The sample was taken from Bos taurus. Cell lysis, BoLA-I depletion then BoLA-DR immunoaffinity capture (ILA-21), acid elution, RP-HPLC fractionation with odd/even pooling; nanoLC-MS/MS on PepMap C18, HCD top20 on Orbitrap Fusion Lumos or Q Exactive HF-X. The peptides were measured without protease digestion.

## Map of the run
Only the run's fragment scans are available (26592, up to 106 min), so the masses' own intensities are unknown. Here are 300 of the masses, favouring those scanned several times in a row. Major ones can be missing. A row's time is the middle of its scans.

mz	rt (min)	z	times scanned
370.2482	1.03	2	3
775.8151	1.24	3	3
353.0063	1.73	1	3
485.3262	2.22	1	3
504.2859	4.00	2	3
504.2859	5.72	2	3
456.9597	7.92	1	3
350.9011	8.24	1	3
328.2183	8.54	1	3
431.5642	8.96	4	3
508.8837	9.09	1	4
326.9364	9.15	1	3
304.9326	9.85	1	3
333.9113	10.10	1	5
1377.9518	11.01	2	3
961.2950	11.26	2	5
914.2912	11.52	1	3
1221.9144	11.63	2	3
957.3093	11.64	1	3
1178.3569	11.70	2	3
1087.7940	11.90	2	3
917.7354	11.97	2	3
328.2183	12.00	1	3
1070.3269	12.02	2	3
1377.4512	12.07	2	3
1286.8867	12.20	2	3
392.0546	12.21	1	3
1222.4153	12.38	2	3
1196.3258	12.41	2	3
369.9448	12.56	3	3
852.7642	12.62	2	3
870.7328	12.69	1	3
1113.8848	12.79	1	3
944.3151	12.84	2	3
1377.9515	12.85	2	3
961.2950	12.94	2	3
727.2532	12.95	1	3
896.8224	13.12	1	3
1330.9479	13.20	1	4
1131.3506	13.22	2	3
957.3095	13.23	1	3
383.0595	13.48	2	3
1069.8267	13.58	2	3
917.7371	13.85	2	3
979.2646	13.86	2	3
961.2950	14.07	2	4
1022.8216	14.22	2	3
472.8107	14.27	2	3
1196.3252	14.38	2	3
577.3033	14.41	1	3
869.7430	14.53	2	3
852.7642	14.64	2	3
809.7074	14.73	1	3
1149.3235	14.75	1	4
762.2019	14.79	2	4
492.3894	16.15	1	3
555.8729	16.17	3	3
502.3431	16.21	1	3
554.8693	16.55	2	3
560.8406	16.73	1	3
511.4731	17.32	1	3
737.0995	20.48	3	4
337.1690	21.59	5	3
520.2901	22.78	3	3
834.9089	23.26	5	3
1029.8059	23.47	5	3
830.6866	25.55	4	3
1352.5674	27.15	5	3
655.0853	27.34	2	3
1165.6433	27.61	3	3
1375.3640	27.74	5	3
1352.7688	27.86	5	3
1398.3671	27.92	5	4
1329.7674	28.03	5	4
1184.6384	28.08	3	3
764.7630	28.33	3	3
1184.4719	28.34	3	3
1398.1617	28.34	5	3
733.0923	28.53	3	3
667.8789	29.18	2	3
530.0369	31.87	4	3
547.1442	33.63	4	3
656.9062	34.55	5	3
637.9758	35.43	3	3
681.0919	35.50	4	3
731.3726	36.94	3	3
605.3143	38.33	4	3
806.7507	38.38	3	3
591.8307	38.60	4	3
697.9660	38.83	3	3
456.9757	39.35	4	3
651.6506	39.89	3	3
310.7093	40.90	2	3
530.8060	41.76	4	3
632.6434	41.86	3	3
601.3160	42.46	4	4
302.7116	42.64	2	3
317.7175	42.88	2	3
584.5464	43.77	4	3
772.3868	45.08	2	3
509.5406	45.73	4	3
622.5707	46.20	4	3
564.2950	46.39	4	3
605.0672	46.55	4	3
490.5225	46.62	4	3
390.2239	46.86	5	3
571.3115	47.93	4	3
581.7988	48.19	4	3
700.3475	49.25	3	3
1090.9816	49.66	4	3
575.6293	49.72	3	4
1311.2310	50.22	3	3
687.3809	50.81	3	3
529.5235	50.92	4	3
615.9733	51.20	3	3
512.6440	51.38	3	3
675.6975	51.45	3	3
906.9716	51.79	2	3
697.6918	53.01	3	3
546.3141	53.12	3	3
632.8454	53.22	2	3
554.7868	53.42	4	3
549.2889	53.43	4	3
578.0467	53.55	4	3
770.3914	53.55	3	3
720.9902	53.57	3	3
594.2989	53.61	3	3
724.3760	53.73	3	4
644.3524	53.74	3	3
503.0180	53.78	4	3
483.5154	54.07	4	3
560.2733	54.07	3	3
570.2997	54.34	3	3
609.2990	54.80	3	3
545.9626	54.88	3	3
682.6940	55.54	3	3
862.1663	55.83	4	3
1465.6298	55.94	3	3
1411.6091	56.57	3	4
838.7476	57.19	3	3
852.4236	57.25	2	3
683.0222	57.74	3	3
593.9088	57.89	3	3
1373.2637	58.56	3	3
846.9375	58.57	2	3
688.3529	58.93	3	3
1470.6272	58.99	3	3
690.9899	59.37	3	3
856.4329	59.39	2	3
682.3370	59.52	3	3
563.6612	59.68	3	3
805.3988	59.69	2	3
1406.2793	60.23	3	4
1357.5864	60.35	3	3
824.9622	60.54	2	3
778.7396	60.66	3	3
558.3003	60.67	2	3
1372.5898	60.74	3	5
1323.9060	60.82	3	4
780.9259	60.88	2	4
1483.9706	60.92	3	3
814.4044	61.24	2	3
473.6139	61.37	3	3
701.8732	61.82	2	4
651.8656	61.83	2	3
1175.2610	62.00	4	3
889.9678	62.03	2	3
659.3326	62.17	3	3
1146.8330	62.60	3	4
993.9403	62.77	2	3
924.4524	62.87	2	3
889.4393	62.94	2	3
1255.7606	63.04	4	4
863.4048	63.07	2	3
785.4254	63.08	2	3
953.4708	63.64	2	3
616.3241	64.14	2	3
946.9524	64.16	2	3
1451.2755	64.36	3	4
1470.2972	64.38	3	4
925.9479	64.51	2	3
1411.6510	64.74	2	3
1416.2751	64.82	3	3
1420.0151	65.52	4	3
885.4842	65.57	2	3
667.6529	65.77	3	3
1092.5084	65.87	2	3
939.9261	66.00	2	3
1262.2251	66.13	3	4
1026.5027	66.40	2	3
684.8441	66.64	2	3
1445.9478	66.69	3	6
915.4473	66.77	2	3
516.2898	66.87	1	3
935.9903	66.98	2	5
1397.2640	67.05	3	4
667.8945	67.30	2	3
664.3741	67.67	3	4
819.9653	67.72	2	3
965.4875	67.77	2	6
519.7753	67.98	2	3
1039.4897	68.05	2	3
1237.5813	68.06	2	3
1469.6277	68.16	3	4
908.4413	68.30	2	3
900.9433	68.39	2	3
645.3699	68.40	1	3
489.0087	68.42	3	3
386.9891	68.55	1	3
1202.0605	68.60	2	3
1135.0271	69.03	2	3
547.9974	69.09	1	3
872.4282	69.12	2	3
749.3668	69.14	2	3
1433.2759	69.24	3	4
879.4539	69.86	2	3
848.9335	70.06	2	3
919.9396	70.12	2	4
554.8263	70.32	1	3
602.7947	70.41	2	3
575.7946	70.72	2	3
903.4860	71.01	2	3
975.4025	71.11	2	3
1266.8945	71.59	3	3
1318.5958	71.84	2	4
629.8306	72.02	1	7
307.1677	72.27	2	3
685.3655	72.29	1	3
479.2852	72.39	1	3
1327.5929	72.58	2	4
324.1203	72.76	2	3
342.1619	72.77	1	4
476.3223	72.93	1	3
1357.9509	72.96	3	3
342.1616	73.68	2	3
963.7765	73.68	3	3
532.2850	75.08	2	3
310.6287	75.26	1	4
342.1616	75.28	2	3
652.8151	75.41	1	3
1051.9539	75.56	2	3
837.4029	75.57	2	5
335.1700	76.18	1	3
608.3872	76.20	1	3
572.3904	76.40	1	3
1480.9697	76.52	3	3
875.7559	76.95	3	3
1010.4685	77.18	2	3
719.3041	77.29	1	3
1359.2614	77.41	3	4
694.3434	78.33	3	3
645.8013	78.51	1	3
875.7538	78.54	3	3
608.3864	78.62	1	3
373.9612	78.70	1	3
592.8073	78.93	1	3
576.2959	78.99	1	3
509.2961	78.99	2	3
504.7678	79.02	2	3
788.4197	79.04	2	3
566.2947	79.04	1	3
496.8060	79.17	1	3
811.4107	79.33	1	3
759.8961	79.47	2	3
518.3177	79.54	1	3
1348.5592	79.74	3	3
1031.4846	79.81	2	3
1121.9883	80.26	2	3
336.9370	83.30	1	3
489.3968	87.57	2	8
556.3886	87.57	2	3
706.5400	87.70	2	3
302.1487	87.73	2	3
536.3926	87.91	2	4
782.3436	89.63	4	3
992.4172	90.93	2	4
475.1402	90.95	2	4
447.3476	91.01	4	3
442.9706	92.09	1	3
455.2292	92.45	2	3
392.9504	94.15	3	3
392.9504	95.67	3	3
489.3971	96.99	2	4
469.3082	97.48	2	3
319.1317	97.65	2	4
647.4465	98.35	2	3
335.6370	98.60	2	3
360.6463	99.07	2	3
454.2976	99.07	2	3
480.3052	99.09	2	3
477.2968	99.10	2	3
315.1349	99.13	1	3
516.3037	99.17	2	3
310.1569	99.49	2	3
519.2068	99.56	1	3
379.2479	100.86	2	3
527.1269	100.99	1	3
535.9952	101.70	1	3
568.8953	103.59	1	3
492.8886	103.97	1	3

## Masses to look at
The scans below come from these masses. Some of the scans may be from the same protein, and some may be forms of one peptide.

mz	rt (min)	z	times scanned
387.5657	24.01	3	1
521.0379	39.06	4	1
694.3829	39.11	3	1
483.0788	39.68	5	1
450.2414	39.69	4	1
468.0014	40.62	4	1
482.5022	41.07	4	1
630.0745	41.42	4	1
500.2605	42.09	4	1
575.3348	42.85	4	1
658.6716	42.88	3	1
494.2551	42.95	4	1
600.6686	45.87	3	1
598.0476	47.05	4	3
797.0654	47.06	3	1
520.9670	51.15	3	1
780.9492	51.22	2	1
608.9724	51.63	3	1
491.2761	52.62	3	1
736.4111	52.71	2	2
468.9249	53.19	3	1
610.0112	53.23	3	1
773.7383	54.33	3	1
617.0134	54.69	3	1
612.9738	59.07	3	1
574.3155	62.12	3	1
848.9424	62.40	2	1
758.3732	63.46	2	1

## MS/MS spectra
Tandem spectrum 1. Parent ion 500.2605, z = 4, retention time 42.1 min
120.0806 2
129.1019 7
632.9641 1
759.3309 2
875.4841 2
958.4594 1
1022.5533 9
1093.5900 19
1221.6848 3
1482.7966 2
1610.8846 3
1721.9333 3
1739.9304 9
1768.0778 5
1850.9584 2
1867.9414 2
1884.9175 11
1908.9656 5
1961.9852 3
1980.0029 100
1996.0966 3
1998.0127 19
Assigned peaks: y10 = 1093.5900 | p = 1998.0127 | y9 = 1022.5533 | y15 = 1739.9304 | b16 = 1908.9656 | y14 = 1610.8846 | y15-H2O = 1721.9333 | y11 = 1221.6848 | y16-H2O = 1850.9584 | y8 = 875.4841 | y13 = 1482.7966 | immonium F = 120.0806 | b6-H2O = 759.3309 | b8-H2O = 958.4594
Best candidate: EEEKNFKAFASLRMARA - 0.99

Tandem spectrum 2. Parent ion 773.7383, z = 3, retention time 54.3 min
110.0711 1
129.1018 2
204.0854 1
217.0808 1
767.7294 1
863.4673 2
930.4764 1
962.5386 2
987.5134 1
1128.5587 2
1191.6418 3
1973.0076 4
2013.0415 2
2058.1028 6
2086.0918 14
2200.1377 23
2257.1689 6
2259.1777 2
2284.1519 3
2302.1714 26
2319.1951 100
Assigned peaks: p = 2319.1951 | b19 = 2200.1377 | b18 = 2086.0918 | y18-NH3 = 2058.1028 | b17 = 1973.0076 | y10 = 1191.6418 | y8 = 962.5386 | y7 = 863.4673 | b10 = 1128.5587 | a2 = 217.0808 | p-H2O^3+ = 767.7294
Best candidate: DEETQRAKGITQVFRVNLNT - 0.90

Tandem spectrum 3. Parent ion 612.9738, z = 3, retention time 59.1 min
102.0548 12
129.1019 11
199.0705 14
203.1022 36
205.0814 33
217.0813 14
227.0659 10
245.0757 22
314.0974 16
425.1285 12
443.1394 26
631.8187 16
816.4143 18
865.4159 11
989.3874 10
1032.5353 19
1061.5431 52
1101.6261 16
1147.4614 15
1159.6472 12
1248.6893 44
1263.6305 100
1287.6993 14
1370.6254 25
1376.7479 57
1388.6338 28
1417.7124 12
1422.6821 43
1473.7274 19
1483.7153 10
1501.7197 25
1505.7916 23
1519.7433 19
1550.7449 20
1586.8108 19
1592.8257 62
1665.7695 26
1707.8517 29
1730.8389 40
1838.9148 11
Assigned peaks: y14 = 1592.8257 | y12 = 1376.7479 | y11 = 1248.6893 | y2 = 205.0814 | y15 = 1707.8517 | b12-H2O = 1388.6338 | b4-H2O = 443.1394 | b13-H2O = 1501.7197 | y13 = 1505.7916 | b2 = 245.0757 | b13 = 1519.7433 | y10 = 1101.6261 | b3-H2O = 314.0974 | b10-H2O = 1147.4614 | a2 = 217.0813 | a1 = 102.0548 | b15-H2O^2+ = 865.4159 | b2-H2O = 227.0659 | b8-H2O = 989.3874
Best candidate: EDSEQFRDASKILIDA - 0.99

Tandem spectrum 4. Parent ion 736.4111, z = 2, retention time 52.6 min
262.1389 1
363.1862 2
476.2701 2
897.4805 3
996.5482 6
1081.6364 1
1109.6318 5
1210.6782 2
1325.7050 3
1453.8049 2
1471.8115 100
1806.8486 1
Assigned peaks: p = 1471.8115 | b8 = 996.5482 | b9 = 1109.6318 | b11 = 1325.7050 | b7 = 897.4805 | y3 = 363.1862 | b10 = 1210.6782 | y4 = 476.2701 | y2 = 262.1389 | a9 = 1081.6364
Best candidate: SRYLYTLVITDK - 0.90

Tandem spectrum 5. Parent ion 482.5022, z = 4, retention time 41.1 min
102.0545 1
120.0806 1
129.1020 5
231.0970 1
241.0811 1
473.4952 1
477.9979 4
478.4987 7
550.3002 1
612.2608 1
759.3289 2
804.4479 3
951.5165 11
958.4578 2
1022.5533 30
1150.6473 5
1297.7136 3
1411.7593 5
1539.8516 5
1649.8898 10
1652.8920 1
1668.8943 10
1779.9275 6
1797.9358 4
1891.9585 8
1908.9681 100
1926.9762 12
Against scan 1, the neutral mass is about 71.03 Da lighter. Moved by the same mass: that scan's y8 to 804.4479 (y7 here), y9 to 951.5165 (y8 here), y10 to 1022.5533 (y9 here), y11 to 1150.6473 (y10 here), y13 to 1411.7593 (y12 here).
Assigned peaks: y9 = 1022.5533 | p = 1926.9762 | y8 = 951.5165 | y14 = 1668.8943 | y15-H2O = 1779.9275 | y12 = 1411.7593 | y10 = 1150.6473 | y13 = 1539.8516 | y15 = 1797.9358 | p-H2O^4+ = 477.9979 | y7 = 804.4479 | y11 = 1297.7136 | b6-H2O = 759.3289 | b8-H2O = 958.4578 | immonium F = 120.0806 | b2-H2O = 241.0811 | a2 = 231.0970 | b5-H2O = 612.2608 | a1 = 102.0545
Best candidate: EEEKNFKAFASLRMAR - 0.99

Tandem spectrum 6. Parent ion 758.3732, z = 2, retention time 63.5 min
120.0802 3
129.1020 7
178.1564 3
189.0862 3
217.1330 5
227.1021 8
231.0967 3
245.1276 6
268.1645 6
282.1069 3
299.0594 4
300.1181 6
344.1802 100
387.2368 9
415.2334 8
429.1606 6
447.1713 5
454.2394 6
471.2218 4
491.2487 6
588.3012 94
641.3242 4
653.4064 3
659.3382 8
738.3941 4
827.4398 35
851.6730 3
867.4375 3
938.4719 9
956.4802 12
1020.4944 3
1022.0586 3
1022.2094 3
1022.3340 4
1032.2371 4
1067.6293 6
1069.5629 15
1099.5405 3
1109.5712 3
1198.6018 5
Assigned peaks: internal-TEL = 344.1802 | y8 = 827.4398 | y10 = 1069.5629 | y9 = 956.4802 | y9-H2O = 938.4719 | b4-H2O = 429.1606 | b3-H2O = 300.1181 | y5 = 454.2394 | b4 = 447.1713 | y11 = 1198.6018 | y12-H2O^2+ = 641.3242 | a2 = 189.0862
Best candidate: DTTELEPYLHGGIA - 0.90

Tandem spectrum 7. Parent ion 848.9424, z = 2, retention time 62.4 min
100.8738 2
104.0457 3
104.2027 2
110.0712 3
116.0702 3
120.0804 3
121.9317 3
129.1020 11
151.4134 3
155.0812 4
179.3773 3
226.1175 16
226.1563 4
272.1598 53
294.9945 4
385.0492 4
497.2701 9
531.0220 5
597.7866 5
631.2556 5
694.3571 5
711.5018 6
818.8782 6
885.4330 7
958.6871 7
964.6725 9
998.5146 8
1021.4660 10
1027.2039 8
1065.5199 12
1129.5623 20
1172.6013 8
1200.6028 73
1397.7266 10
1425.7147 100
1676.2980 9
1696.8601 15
Assigned peaks: b13 = 1425.7147 | b11 = 1200.6028 | y3 = 272.1598 | b10 = 1129.5623 | internal-PQ = 226.1175 | p = 1696.8601 | y5 = 497.2701 | a11 = 1172.6013 | b9 = 998.5146 | b8 = 885.4330 | internal-PG = 155.0812
Best candidate: ARNLSDIDLMAPQPGV - 0.90

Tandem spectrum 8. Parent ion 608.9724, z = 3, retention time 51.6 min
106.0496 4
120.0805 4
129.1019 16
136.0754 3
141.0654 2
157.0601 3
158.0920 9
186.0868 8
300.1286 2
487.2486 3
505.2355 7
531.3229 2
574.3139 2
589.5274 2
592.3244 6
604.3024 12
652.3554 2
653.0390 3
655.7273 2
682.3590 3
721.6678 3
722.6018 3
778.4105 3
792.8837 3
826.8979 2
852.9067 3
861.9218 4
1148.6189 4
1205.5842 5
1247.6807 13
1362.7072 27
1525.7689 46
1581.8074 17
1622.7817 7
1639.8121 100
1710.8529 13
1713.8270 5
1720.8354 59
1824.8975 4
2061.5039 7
Assigned peaks: y14 = 1639.8121 | y13 = 1525.7689 | y12 = 1362.7072 | y15 = 1710.8529 | y11 = 1247.6807 | y6 = 604.3024 | a2 = 158.0920 | b2 = 186.0868 | y5 = 505.2355 | y14-NH3 = 1622.7817 | y10 = 1148.6189 | p = 1824.8975 | immonium F = 120.0805 | immonium Y = 136.0754 | b3 = 300.1286
Best candidate: NANYDVQRFIVGSDRA - 0.99

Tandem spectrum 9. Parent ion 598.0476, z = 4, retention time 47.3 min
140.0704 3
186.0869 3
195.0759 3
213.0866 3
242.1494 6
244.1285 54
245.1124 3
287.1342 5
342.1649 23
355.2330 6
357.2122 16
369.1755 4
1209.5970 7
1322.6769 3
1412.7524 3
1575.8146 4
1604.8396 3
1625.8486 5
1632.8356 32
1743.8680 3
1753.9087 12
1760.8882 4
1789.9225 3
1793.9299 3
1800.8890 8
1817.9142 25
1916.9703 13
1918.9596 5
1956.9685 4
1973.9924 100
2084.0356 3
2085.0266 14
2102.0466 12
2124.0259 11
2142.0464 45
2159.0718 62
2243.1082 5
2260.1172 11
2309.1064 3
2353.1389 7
Assigned peaks: y16 = 1973.9924 | y18 = 2159.0718 | y18-NH3 = 2142.0464 | y3 = 342.1649 | y17-NH3 = 2085.0266 | y15 = 1916.9703 | y14 = 1753.9087 | y17 = 2102.0466 | y19 = 2260.1172 | y10 = 1209.5970 | y13 = 1625.8486 | internal-TGQ = 287.1342 | y19-NH3 = 2243.1082 | y16-NH3 = 1956.9685 | y2 = 245.1124 | b2-H2O = 213.0866 | y11 = 1322.6769 | y17-H2O = 2084.0356 | internal-GQ = 186.0869
Best candidate: ETGQGYQRFLLYNRSPHPPE - 0.99

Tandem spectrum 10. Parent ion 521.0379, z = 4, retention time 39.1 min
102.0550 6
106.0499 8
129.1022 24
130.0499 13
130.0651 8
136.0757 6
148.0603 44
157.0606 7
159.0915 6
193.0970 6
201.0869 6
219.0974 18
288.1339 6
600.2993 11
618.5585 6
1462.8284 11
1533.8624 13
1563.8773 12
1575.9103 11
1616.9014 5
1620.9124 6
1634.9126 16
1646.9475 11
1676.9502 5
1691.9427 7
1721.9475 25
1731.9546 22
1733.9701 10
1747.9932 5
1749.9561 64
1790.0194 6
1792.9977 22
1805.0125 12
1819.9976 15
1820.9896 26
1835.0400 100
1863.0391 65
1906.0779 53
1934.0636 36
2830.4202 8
Assigned peaks: a15 = 1835.0400 | b15 = 1863.0391 | b14 = 1749.9561 | a16 = 1906.0779 | y1 = 148.0603 | b16 = 1934.0636 | y15-H2O = 1820.9896 | b14-H2O = 1731.9546 | y2 = 219.0974 | y1-H2O = 130.0499 | b13 = 1563.8773 | b5 = 600.2993 | b12 = 1462.8284 | immonium W = 159.0915 | immonium E = 102.0550 | y2-H2O = 201.0869 | internal-TW = 288.1339 | immonium Y = 136.0757
Best candidate: LENKDYKKTTKITWLAE - 0.90

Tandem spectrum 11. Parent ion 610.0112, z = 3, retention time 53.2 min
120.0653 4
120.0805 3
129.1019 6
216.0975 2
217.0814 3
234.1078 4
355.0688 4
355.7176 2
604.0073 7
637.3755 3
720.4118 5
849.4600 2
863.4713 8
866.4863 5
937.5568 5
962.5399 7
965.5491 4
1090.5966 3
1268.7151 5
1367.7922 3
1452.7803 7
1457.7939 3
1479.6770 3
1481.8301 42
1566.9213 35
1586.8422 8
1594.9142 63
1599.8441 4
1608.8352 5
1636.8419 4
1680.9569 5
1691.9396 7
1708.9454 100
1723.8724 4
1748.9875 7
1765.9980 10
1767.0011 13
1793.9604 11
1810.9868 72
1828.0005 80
Compared with scan 2, this peptide measures about 491.18 Da lighter. Recurring here: that scan's y7 and y8. Shifted by that mass: scan 2's b10 to 637.3755 (b6 here), b17 to 1481.8301 (b13 here), b18 to 1594.9142 (b14 here), b19 to 1708.9454 (b15 here).
Assigned peaks: b15 = 1708.9454 | b14 = 1594.9142 | b13 = 1481.8301 | a14 = 1566.9213 | y7 = 863.4713 | y8 = 962.5399 | b15-NH3 = 1691.9396 | p-H2O^3+ = 604.0073 | b7-H2O = 720.4118 | a9 = 937.5568 | a15 = 1680.9569 | b11 = 1268.7151 | b8 = 866.4863 | b9 = 965.5491 | y2 = 234.1078 | y1 = 120.0653 | y9 = 1090.5966 | b6 = 637.3755 | b12 = 1367.7922 | y2-NH3 = 217.0814 | immonium F = 120.0805 | b8-NH3 = 849.4600 | y2-H2O = 216.0975
Best candidate: (pyro)-QRAKGITQVFRVNLNT - 0.99

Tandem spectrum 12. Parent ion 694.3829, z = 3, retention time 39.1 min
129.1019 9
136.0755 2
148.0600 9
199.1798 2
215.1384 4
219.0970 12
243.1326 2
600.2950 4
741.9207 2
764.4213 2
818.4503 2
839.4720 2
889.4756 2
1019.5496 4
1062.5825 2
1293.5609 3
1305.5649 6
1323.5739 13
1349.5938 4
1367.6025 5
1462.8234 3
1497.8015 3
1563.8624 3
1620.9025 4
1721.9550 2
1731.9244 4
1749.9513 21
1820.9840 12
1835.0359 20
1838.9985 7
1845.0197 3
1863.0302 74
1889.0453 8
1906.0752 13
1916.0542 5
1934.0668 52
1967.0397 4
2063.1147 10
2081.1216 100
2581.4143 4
Same neutral mass as scan 10, at another charge and at about the same time. Recurring here: that scan's b5, b12, b13, b14, b15, b16, y1 and y2.
Assigned peaks: p = 2081.1216 | b15 = 1863.0302 | b16 = 1934.0668 | b14 = 1749.9513 | a15 = 1835.0359 | a16 = 1906.0752 | y2 = 219.0970 | y15-H2O = 1820.9840 | y1 = 148.0600 | y15 = 1838.9985 | b16-H2O = 1916.0542 | b8 = 1019.5496 | b14-H2O = 1731.9244 | a2 = 215.1384 | b5 = 600.2950 | b13 = 1563.8624 | b12 = 1462.8234 | b15-H2O = 1845.0197 | b2 = 243.1326 | immonium Y = 136.0755 | y9 = 1062.5825 | a14 = 1721.9550
Best candidate: LENKDYKKTTKITWLAE - 0.99

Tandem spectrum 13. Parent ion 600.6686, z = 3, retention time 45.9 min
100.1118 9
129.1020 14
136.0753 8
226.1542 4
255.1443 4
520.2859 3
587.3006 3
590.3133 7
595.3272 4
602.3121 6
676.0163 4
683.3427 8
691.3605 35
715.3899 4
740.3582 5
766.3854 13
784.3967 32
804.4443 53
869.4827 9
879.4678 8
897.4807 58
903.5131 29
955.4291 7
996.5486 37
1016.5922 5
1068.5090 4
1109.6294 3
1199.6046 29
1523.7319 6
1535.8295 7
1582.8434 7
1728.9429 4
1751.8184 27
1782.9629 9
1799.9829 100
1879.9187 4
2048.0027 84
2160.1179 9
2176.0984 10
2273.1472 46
Relative to scan 4, this peptide measures about 328.18 Da heavier. Shared peaks include scan 4's b7, b8 and b9. Moved by the same mass: scan 4's y2 to 590.3133 (y5 here), y3 to 691.3605 (y6 here), y4 to 804.4443 (y7 here).
Assigned peaks: p = 1799.9829 | b7 = 897.4807 | y7 = 804.4443 | b8 = 996.5486 | y6 = 691.3605 | b6 = 784.3967 | y8 = 903.5131 | b6-H2O = 766.3854 | a7 = 869.4827 | b5 = 683.3427 | immonium Y = 136.0753 | b7-H2O = 879.4678 | y5 = 590.3133 | b13 = 1582.8434 | y9 = 1016.5922 | b9 = 1109.6294 | b4 = 520.2859
Best candidate: SRYLYTLVITDKEKA - 0.99

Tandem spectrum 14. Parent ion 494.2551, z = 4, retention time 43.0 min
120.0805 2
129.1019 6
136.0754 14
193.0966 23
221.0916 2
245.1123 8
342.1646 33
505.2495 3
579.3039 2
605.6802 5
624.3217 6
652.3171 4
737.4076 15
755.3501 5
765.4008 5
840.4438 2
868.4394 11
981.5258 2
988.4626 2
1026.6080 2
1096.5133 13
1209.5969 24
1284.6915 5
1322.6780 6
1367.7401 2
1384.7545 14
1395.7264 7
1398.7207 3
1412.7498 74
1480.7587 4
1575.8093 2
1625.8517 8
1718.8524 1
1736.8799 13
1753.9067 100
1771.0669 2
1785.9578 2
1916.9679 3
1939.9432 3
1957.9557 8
Compared with scan 9, the neutral mass is about 415.17 Da lighter. The peaks in common include that scan's y2, y3, y10, y11, y13, y14 and y15.
Assigned peaks: y14 = 1753.9067 | y3 = 342.1646 | y10 = 1209.5969 | a2 = 193.0966 | a6 = 737.4076 | immonium Y = 136.0754 | y9 = 1096.5133 | y14-NH3 = 1736.8799 | y2 = 245.1123 | y13 = 1625.8517 | a5 = 624.3217 | y11 = 1322.6780 | b6 = 765.4008 | b5 = 652.3171 | y15 = 1916.9679 | b4 = 505.2495 | b11 = 1398.7207 | b2 = 221.0916 | immonium F = 120.0805
Best candidate: GYQRFLLYNRSPHPPE - 0.99

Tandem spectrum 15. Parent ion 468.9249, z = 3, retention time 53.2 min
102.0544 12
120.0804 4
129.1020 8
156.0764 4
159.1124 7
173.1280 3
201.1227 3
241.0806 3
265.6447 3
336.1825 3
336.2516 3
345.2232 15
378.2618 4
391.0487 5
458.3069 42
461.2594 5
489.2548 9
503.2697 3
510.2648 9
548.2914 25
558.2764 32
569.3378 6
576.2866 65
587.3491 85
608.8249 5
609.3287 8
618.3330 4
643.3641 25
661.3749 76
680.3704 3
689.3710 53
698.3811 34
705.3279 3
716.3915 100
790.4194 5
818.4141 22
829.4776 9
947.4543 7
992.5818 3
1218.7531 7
Assigned peaks: y6 = 716.3915 | y5 = 587.3491 | a7 = 661.3749 | b6 = 576.2866 | b7 = 689.3710 | y4 = 458.3069 | y6-H2O = 698.3811 | b6-H2O = 558.2764 | a6 = 548.2914 | b8 = 818.4141 | y3 = 345.2232 | immonium E = 102.0544 | b5 = 489.2548 | y7 = 829.4776 | b9 = 947.4543 | y5-H2O = 569.3378 | a8 = 790.4194 | b11^2+ = 608.8249 | a5 = 461.2594 | immonium F = 120.0804 | b7-H2O^2+ = 336.1825 | internal-SL = 201.1227 | internal-SL-CO = 173.1280
Best candidate: AGRGFSLEELRVA - 0.99

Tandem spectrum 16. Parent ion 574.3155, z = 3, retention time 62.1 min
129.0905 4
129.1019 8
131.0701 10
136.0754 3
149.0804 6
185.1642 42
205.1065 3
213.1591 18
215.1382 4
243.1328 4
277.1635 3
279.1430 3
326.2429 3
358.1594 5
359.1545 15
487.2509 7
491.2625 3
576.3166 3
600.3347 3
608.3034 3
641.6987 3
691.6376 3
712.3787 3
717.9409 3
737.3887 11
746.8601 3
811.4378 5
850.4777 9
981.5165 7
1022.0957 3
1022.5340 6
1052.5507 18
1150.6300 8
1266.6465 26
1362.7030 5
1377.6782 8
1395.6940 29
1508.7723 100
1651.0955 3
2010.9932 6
Assigned peaks: y13 = 1508.7723 | a2 = 185.1642 | y12 = 1395.6940 | y11 = 1266.6465 | b2 = 213.1591 | y9 = 1052.5507 | y3 = 359.1545 | y6 = 737.3887 | y7 = 850.4777 | y12-H2O = 1377.6782 | y8 = 981.5165 | y4 = 487.2509 | y14^2+ = 811.4378 | internal-LED = 358.1594 | internal-LE-CO = 215.1382 | internal-LE = 243.1328 | y5 = 600.3347 | y8^2+ = 491.2625 | b3 = 326.2429 | y10^2+ = 576.3166
Best candidate: VILEDVAMLHIKPDQ - 0.99

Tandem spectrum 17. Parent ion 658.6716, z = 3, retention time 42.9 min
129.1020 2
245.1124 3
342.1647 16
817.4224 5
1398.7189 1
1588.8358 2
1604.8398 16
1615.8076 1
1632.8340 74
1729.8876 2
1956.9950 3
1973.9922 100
Same neutral mass as scan 14, in a different charge state and at about the same time. The peaks in common include that scan's b11, y2 and y3.
Assigned peaks: p = 1973.9922 | b13 = 1632.8340 | y3 = 342.1647 | a13 = 1604.8398 | y2 = 245.1124 | b14 = 1729.8876 | b13-NH3 = 1615.8076 | b11 = 1398.7189
Best candidate: GYQRFLLYNRSPHPPE - 0.60; else none of these - 0.40

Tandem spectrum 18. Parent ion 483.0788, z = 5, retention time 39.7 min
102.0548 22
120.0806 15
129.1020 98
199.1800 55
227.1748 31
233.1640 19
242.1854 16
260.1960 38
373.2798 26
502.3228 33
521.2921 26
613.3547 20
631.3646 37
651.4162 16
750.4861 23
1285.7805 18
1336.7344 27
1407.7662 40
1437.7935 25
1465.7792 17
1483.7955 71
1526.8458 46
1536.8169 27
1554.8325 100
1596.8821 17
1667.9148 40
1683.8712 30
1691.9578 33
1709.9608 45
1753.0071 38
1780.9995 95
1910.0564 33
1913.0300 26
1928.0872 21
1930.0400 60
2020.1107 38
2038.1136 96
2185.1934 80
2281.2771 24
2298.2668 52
Assigned peaks: y19 = 2038.1136 | b17 = 1780.9995 | y20 = 2185.1934 | a2 = 199.1800 | y21 = 2298.2668 | b16 = 1709.9608 | y2 = 260.1960 | a17 = 1753.0071 | y19-H2O = 2020.1107 | y5 = 631.3646 | y4 = 502.3228 | b18 = 1910.0564 | b16-H2O = 1691.9578 | b2 = 227.1748 | y3 = 373.2798 | immonium E = 102.0548 | y5-H2O = 613.3547 | y2-H2O = 242.1854 | immonium F = 120.0806
Best candidate: ILFPRKPSAPKKGDSSAEELKL - 0.90

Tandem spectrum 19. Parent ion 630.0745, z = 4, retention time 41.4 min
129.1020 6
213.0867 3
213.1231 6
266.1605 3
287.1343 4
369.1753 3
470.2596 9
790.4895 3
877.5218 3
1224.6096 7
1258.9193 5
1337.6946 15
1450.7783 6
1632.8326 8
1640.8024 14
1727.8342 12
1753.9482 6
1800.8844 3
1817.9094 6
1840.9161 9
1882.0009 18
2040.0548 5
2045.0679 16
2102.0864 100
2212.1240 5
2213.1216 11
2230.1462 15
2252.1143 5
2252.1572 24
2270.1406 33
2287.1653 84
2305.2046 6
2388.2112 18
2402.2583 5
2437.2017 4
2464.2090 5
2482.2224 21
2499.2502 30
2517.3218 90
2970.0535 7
Relative to scan 9, the neutral mass is about 128.11 Da heavier. Shifted by that mass: that scan's y10 to 1337.6946 (y11 here), y11 to 1450.7783 (y12 here), y13 to 1753.9482 (y14 here), y14 to 1882.0009 (y15 here), y15 to 2045.0679 (y16 here).
Assigned peaks: y17 = 2102.0864 | y19 = 2287.1653 | y19-NH3 = 2270.1406 | y15 = 1882.0009 | y20 = 2388.2112 | y16 = 2045.0679 | y11 = 1337.6946 | y18 = 2230.1462 | y18-NH3 = 2213.1216 | y4 = 470.2596 | y10 = 1224.6096 | y12 = 1450.7783 | y14 = 1753.9482 | y1-H2O = 129.1020 | y18-H2O = 2212.1240 | internal-TGQ = 287.1343 | b2-H2O = 213.0867
Best candidate: ETGQGYQRFLLYNRSPHPPEK - 0.99
Probably co-isolated: HKPSKVLSPEYLWDDRKPQPP, charge 4, m/z 630.09; its peaks: y2 = 213.1231 | b2 = 266.1605 | b7 = 790.4895 | b8 = 877.5218 | y13 = 1640.8024 | y14 = 1727.8342 | y15 = 1840.9161 | y19 = 2252.1572 | b19 = 2305.2046 | b20 = 2402.2583

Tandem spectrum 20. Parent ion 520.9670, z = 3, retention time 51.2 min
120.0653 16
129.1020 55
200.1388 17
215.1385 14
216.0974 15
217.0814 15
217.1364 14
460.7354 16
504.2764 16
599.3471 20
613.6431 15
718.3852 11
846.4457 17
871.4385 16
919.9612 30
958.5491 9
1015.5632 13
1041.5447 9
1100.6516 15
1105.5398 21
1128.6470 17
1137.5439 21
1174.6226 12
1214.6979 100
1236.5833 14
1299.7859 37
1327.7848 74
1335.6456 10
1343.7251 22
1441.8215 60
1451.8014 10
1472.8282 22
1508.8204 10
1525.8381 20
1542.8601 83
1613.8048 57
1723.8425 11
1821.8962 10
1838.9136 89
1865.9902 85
Compared with scan 2, the neutral mass is about 758.31 Da lighter. Moved by the same mass: that scan's b17 to 1214.6979 (b11 here), b18 to 1327.7848 (b12 here), b19 to 1441.8215 (b13 here).
Assigned peaks: b11 = 1214.6979 | b12 = 1327.7848 | b13 = 1441.8215 | a12 = 1299.7859 | y13-NH3 = 1472.8282 | b6 = 599.3471 | y7-NH3 = 846.4457 | b2 = 200.1388 | y1 = 120.0653 | y2-NH3 = 217.0814 | y2-H2O = 216.0974 | b10 = 1100.6516 | y10-NH3 = 1174.6226
Best candidate: AKGITQVFRVNLNT - 0.90

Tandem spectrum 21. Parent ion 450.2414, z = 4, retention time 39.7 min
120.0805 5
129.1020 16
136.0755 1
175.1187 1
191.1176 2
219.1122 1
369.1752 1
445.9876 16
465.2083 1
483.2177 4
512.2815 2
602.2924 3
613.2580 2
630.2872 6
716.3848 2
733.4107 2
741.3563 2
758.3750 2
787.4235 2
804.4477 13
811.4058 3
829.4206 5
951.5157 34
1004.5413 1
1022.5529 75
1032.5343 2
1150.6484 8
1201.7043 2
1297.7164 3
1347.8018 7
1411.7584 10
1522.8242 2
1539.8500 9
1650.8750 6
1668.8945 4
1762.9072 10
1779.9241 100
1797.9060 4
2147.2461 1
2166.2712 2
Relative to scan 5, this peptide measures about 129.04 Da lighter. The peaks in common include scan 5's y7, y8, y9, y10, y11, y12, y13 and y14.
Assigned peaks: y9 = 1022.5529 | y8 = 951.5157 | p-NH3^4+ = 445.9876 | y7 = 804.4477 | y12 = 1411.7584 | y13 = 1539.8500 | y10 = 1150.6484 | y14-H2O = 1650.8750 | b5-H2O = 630.2872 | immonium F = 120.0805 | b7-H2O = 829.4206 | b4-H2O = 483.2177 | y14 = 1668.8945 | y11 = 1297.7164 | y13-NH3 = 1522.8242 | y7-NH3 = 787.4235 | b6-H2O = 758.3750 | internal-AF-CO = 191.1176 | y6-NH3 = 716.3848 | y6 = 733.4107 | b3-H2O = 369.1752 | y1 = 175.1187 | y9-H2O = 1004.5413 | internal-AF = 219.1122
Best candidate: EEKNFKAFASLRMAR - 0.99

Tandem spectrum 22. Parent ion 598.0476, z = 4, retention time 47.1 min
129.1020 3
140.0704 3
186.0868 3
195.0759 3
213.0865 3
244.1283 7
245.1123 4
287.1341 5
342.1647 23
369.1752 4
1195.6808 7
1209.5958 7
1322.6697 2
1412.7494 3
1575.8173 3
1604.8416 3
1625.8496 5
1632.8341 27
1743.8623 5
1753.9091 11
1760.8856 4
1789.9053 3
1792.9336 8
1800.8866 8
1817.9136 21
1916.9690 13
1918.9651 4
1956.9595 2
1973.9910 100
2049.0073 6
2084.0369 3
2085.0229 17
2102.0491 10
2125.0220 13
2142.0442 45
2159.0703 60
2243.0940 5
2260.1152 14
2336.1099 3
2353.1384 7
The same precursor as scan 9 and at about the same time. The peaks in common include scan 9's y11, y13, y14, y15, y16, y17, y18 and y19.
Assigned peaks: y16 = 1973.9910 | y18 = 2159.0703 | y18-NH3 = 2142.0442 | y3 = 342.1647 | y17-NH3 = 2085.0229 | y19 = 2260.1152 | y15 = 1916.9690 | y14 = 1753.9091 | y17 = 2102.0491 | y10 = 1209.5958 | internal-TGQ = 287.1341 | y13 = 1625.8496 | y19-NH3 = 2243.0940 | y2 = 245.1123 | y17-H2O = 2084.0369 | b2-H2O = 213.0865 | internal-GQ = 186.0868 | y11 = 1322.6697 | y16-NH3 = 1956.9595
Best candidate: ETGQGYQRFLLYNRSPHPPE - 0.99

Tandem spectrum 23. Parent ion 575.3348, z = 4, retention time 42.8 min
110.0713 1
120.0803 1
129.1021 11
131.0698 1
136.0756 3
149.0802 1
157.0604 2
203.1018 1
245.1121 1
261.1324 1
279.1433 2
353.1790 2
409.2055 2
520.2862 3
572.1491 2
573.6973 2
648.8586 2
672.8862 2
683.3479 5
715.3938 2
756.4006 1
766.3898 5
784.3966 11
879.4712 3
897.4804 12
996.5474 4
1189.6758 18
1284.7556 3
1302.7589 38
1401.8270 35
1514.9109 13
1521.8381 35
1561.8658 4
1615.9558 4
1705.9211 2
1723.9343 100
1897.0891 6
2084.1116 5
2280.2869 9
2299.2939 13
Relative to scan 13, this peptide measures about 498.33 Da heavier. Recurring here: that scan's b4, b5, b6, b7 and b8. Moved by the same mass: scan 13's y6 to 1189.6758 (y10 here), y7 to 1302.7589 (y11 here), y8 to 1401.8270 (y12 here), y9 to 1514.9109 (y13 here).
Assigned peaks: y11 = 1302.7589 | y12 = 1401.8270 | y10 = 1189.6758 | y13 = 1514.9109 | b7 = 897.4804 | b6 = 784.3966 | y1-H2O = 129.1021 | b5 = 683.3479 | b6-H2O = 766.3898 | y14 = 1615.9558 | b8 = 996.5474 | b4 = 520.2862 | immonium Y = 136.0756 | y11-H2O = 1284.7556 | b7-H2O = 879.4712 | a6 = 756.4006
Best candidate: SRYLYTLVITDKEKAEKLK - 0.90

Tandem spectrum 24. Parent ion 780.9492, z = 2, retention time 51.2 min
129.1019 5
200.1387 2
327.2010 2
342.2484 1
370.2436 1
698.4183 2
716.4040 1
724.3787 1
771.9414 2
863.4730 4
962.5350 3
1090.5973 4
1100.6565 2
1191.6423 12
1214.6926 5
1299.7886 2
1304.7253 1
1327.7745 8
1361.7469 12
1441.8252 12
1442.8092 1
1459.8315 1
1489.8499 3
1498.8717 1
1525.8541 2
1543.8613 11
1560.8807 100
The same neutral mass as scan 20, at another charge and at about the same time. Recurring here: scan 20's b2, b10, b11, b12 and b13.
Assigned peaks: p = 1560.8807 | y12 = 1361.7469 | b13 = 1441.8252 | y10 = 1191.6423 | b12 = 1327.7745 | b11 = 1214.6926 | y7 = 863.4730 | y9 = 1090.5973 | y13 = 1489.8499 | y8 = 962.5350 | b2 = 200.1387 | internal-VNL = 327.2010 | p-H2O^2+ = 771.9414 | b7 = 698.4183 | b10 = 1100.6565 | a12 = 1299.7886 | b4 = 370.2436 | y6 = 716.4040 | y11 = 1304.7253 | a4 = 342.2484
Best candidate: AKGITQVFRVNLNT - 0.99

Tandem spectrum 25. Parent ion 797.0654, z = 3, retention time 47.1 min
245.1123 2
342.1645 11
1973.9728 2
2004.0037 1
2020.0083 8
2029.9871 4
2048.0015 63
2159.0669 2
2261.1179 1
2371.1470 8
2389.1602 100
Same neutral mass as scan 9, at another charge and at about the same time. The peaks in common include scan 9's y2, y3, y16 and y18.
Assigned peaks: p = 2389.1602 | b17 = 2048.0015 | y3 = 342.1645 | a17 = 2020.0083 | b17-H2O = 2029.9871 | y2 = 245.1123 | y18 = 2159.0669 | y16 = 1973.9728
Best candidate: ETGQGYQRFLLYNRSPHPPE - 0.60; else none of these - 0.40

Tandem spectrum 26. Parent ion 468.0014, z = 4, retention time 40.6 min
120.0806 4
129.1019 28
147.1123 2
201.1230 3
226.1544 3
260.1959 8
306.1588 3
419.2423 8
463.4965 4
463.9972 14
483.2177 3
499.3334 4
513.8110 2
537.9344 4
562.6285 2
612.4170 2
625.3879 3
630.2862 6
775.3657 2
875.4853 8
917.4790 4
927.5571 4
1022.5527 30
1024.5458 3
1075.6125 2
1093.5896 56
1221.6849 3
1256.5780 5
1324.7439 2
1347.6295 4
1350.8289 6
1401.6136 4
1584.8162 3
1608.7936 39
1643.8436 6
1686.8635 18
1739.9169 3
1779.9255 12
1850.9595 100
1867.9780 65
Against scan 21, the neutral mass is about 71.04 Da heavier. Shifted by that mass: that scan's y7 to 875.4853 (y8 here), y8 to 1022.5527 (y9 here), y9 to 1093.5896 (y10 here), y10 to 1221.6849 (y11 here), y14 to 1739.9169 (y15 here).
Assigned peaks: y10 = 1093.5896 | y9 = 1022.5527 | b15 = 1779.9255 | y8 = 875.4853 | b5-H2O = 630.2862 | immonium F = 120.0806 | p-H2O^4+ = 463.4965 | y11 = 1221.6849 | y15 = 1739.9169 | b4-H2O = 483.2177
Best candidate: EEKNFKAFASLRMARA - 0.90

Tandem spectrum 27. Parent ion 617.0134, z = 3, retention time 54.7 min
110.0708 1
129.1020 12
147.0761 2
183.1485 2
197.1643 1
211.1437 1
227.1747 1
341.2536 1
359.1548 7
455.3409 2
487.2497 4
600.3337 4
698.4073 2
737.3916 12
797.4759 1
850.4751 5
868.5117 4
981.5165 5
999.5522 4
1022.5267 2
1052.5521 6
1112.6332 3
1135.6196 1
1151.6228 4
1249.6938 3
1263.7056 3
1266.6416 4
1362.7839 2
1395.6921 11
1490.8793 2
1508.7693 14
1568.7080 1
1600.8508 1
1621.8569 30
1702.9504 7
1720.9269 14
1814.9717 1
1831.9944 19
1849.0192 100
Compared with scan 16, this peptide measures about 128.09 Da heavier. Recurring here: that scan's y5, y6, y7, y8, y9, y11, y12 and y13. Moved by the same mass: scan 16's b2 to 341.2536 (b3 here).
Assigned peaks: p = 1849.0192 | y14 = 1621.8569 | y13 = 1508.7693 | y15 = 1720.9269 | y6 = 737.3916 | y12 = 1395.6921 | b15 = 1702.9504 | y3 = 359.1548 | y9 = 1052.5521 | y8 = 981.5165 | y7 = 850.4751 | b8 = 868.5117 | y5 = 600.3337 | y10 = 1151.6228 | y11 = 1266.6416 | y4 = 487.2497 | b9 = 999.5522 | b11 = 1249.6938 | b10 = 1112.6332 | y1 = 147.0761 | b13 = 1490.8793 | b6 = 698.4073 | b12 = 1362.7839 | b3 = 341.2536 | b7 = 797.4759 | immonium H = 110.0708 | b2-NH3 = 211.1437 | internal-IL = 227.1747
Best candidate: KVILEDVAMLHIKPDQ - 0.99

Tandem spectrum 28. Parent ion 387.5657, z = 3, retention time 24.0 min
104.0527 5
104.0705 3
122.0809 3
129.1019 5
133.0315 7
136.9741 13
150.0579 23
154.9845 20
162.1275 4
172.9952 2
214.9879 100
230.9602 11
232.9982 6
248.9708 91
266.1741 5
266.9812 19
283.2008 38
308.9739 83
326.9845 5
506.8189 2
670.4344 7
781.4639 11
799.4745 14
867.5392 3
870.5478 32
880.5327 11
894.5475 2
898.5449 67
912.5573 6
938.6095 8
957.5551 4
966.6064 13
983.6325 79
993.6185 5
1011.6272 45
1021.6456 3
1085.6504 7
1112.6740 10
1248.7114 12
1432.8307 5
Assigned peaks: a8 = 983.6325 | b7 = 898.5449 | b8 = 1011.6272 | a7 = 870.5478 | y1 = 150.0579 | b6 = 799.4745 | b6-H2O = 781.4639 | b7-H2O = 880.5327 | b5 = 670.4344 | immonium M = 104.0527 | b8-H2O = 993.6185
Best candidate: RKKEKEVIM - 0.90

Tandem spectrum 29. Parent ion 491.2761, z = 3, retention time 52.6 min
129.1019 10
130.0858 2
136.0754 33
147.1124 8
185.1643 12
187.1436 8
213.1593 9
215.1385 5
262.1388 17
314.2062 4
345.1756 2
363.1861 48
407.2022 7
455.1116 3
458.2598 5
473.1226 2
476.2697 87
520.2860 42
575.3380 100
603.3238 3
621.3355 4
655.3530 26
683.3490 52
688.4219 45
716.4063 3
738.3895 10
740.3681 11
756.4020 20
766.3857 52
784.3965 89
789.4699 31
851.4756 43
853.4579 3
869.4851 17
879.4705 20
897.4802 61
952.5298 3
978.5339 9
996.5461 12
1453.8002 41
The same neutral mass as scan 4, at another charge and at about the same time. The peaks in common include that scan's b7, b8, y2, y3 and y4.
Assigned peaks: y5 = 575.3380 | b6 = 784.3965 | y4 = 476.2697 | b7 = 897.4802 | b6-H2O = 766.3857 | b5 = 683.3490 | y3 = 363.1861 | y6 = 688.4219 | b4 = 520.2860 | immonium Y = 136.0754 | y7 = 789.4699 | a5 = 655.3530 | a6 = 756.4020 | b7-H2O = 879.4705 | y2 = 262.1388 | a7 = 869.4851 | b8 = 996.5461 | internal-LV-CO = 185.1643 | y1-H2O = 129.1019 | internal-LV = 213.1593 | b8-H2O = 978.5339 | y1 = 147.1124 | internal-TL-CO = 187.1436 | b3 = 407.2022 | internal-TL = 215.1385 | y4-H2O = 458.2598 | internal-TLV = 314.2062 | y8 = 952.5298 | y3-H2O = 345.1756 | y1-NH3 = 130.0858
Best candidate: SRYLYTLVITDK - 0.99

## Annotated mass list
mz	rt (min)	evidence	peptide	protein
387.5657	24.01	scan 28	RKKEKEVIM	SART1
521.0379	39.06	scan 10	LENKDYKKTTKITWLAE	EPRS1
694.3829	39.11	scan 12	LENKDYKKTTKITWLAE	EPRS1
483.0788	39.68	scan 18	ILFPRKPSAPKKGDSSAEELKL	RPL13
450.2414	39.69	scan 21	EEKNFKAFASLRMAR	RPL13
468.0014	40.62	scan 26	EEKNFKAFASLRMARA	RPL13
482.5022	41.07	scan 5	EEEKNFKAFASLRMAR	RPL13
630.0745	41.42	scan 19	ETGQGYQRFLLYNRSPHPPEK	APOM
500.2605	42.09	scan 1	EEEKNFKAFASLRMARA	RPL13
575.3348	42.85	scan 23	SRYLYTLVITDKEKAEKLK	RPL38
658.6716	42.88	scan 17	GYQRFLLYNRSPHPPE (uncertain)	APOM, if the peptide is right
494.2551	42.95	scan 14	GYQRFLLYNRSPHPPE	APOM
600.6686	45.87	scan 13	SRYLYTLVITDKEKA	RPL38
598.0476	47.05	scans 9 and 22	ETGQGYQRFLLYNRSPHPPE	APOM
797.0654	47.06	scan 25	ETGQGYQRFLLYNRSPHPPE (uncertain)	APOM, if the peptide is right
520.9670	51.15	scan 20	AKGITQVFRVNLNT	MHC class I antigen 6*04001 (A0A0K1L4Y9)
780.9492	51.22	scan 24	AKGITQVFRVNLNT	MHC class I antigen 6*04001 (A0A0K1L4Y9)
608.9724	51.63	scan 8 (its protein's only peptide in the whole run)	NANYDVQRFIVGSDRA	MESD (rests on one peptide)
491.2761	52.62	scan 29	SRYLYTLVITDK	RPL38
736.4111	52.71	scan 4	SRYLYTLVITDK	RPL38
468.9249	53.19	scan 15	AGRGFSLEELRVA	RPL13
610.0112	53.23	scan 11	(pyro)-QRAKGITQVFRVNLNT	MHC class I antigen 6*04001 (A0A0K1L4Y9)
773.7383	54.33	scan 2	DEETQRAKGITQVFRVNLNT	MHC class I antigen 6*04001 (A0A0K1L4Y9)
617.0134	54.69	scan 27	KVILEDVAMLHIKPDQ	EPRS1
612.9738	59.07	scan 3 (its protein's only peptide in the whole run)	EDSEQFRDASKILIDA	ATP6AP2 (rests on one peptide)
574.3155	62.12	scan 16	VILEDVAMLHIKPDQ	EPRS1
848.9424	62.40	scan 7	ARNLSDIDLMAPQPGV	TOMM6
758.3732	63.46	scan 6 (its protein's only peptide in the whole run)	DTTELEPYLHGGIA	UBA6 (rests on one peptide)

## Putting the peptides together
- Scans 1, 5, 15, 18, 21 and 26: 6 peptides of Large ribosomal subunit protein eL13 (RPL13, Q56JZ1). These scans cover residues 72-84, 125-146 and 171-187 of its 211 residues.
- Scans 2, 11, 20 and 24: 3 peptides of MHC class I antigen 6*04001 (A0A0K1L4Y9). These scans cover residues 85-104 of its 361 residues.
- Scans 4, 13, 23 and 29: 3 peptides of Large ribosomal subunit protein eL38 (RPL38, Q32PB9). These scans cover residues 39-57 of its 70 residues.
- Scans 9, 14, 19 and 22: 3 peptides of Apolipoprotein M (APOM, F1MYX2). These scans cover residues 164-184 of its 216 residues. Scans 17 and 25 may belong here too.
- Scans 10, 12, 16 and 27: 3 peptides of Bifunctional glutamate/proline--tRNA ligase (EPRS1, A0AAA9TMZ2). These scans cover residues 250-265 and 603-619 of its 1518 residues.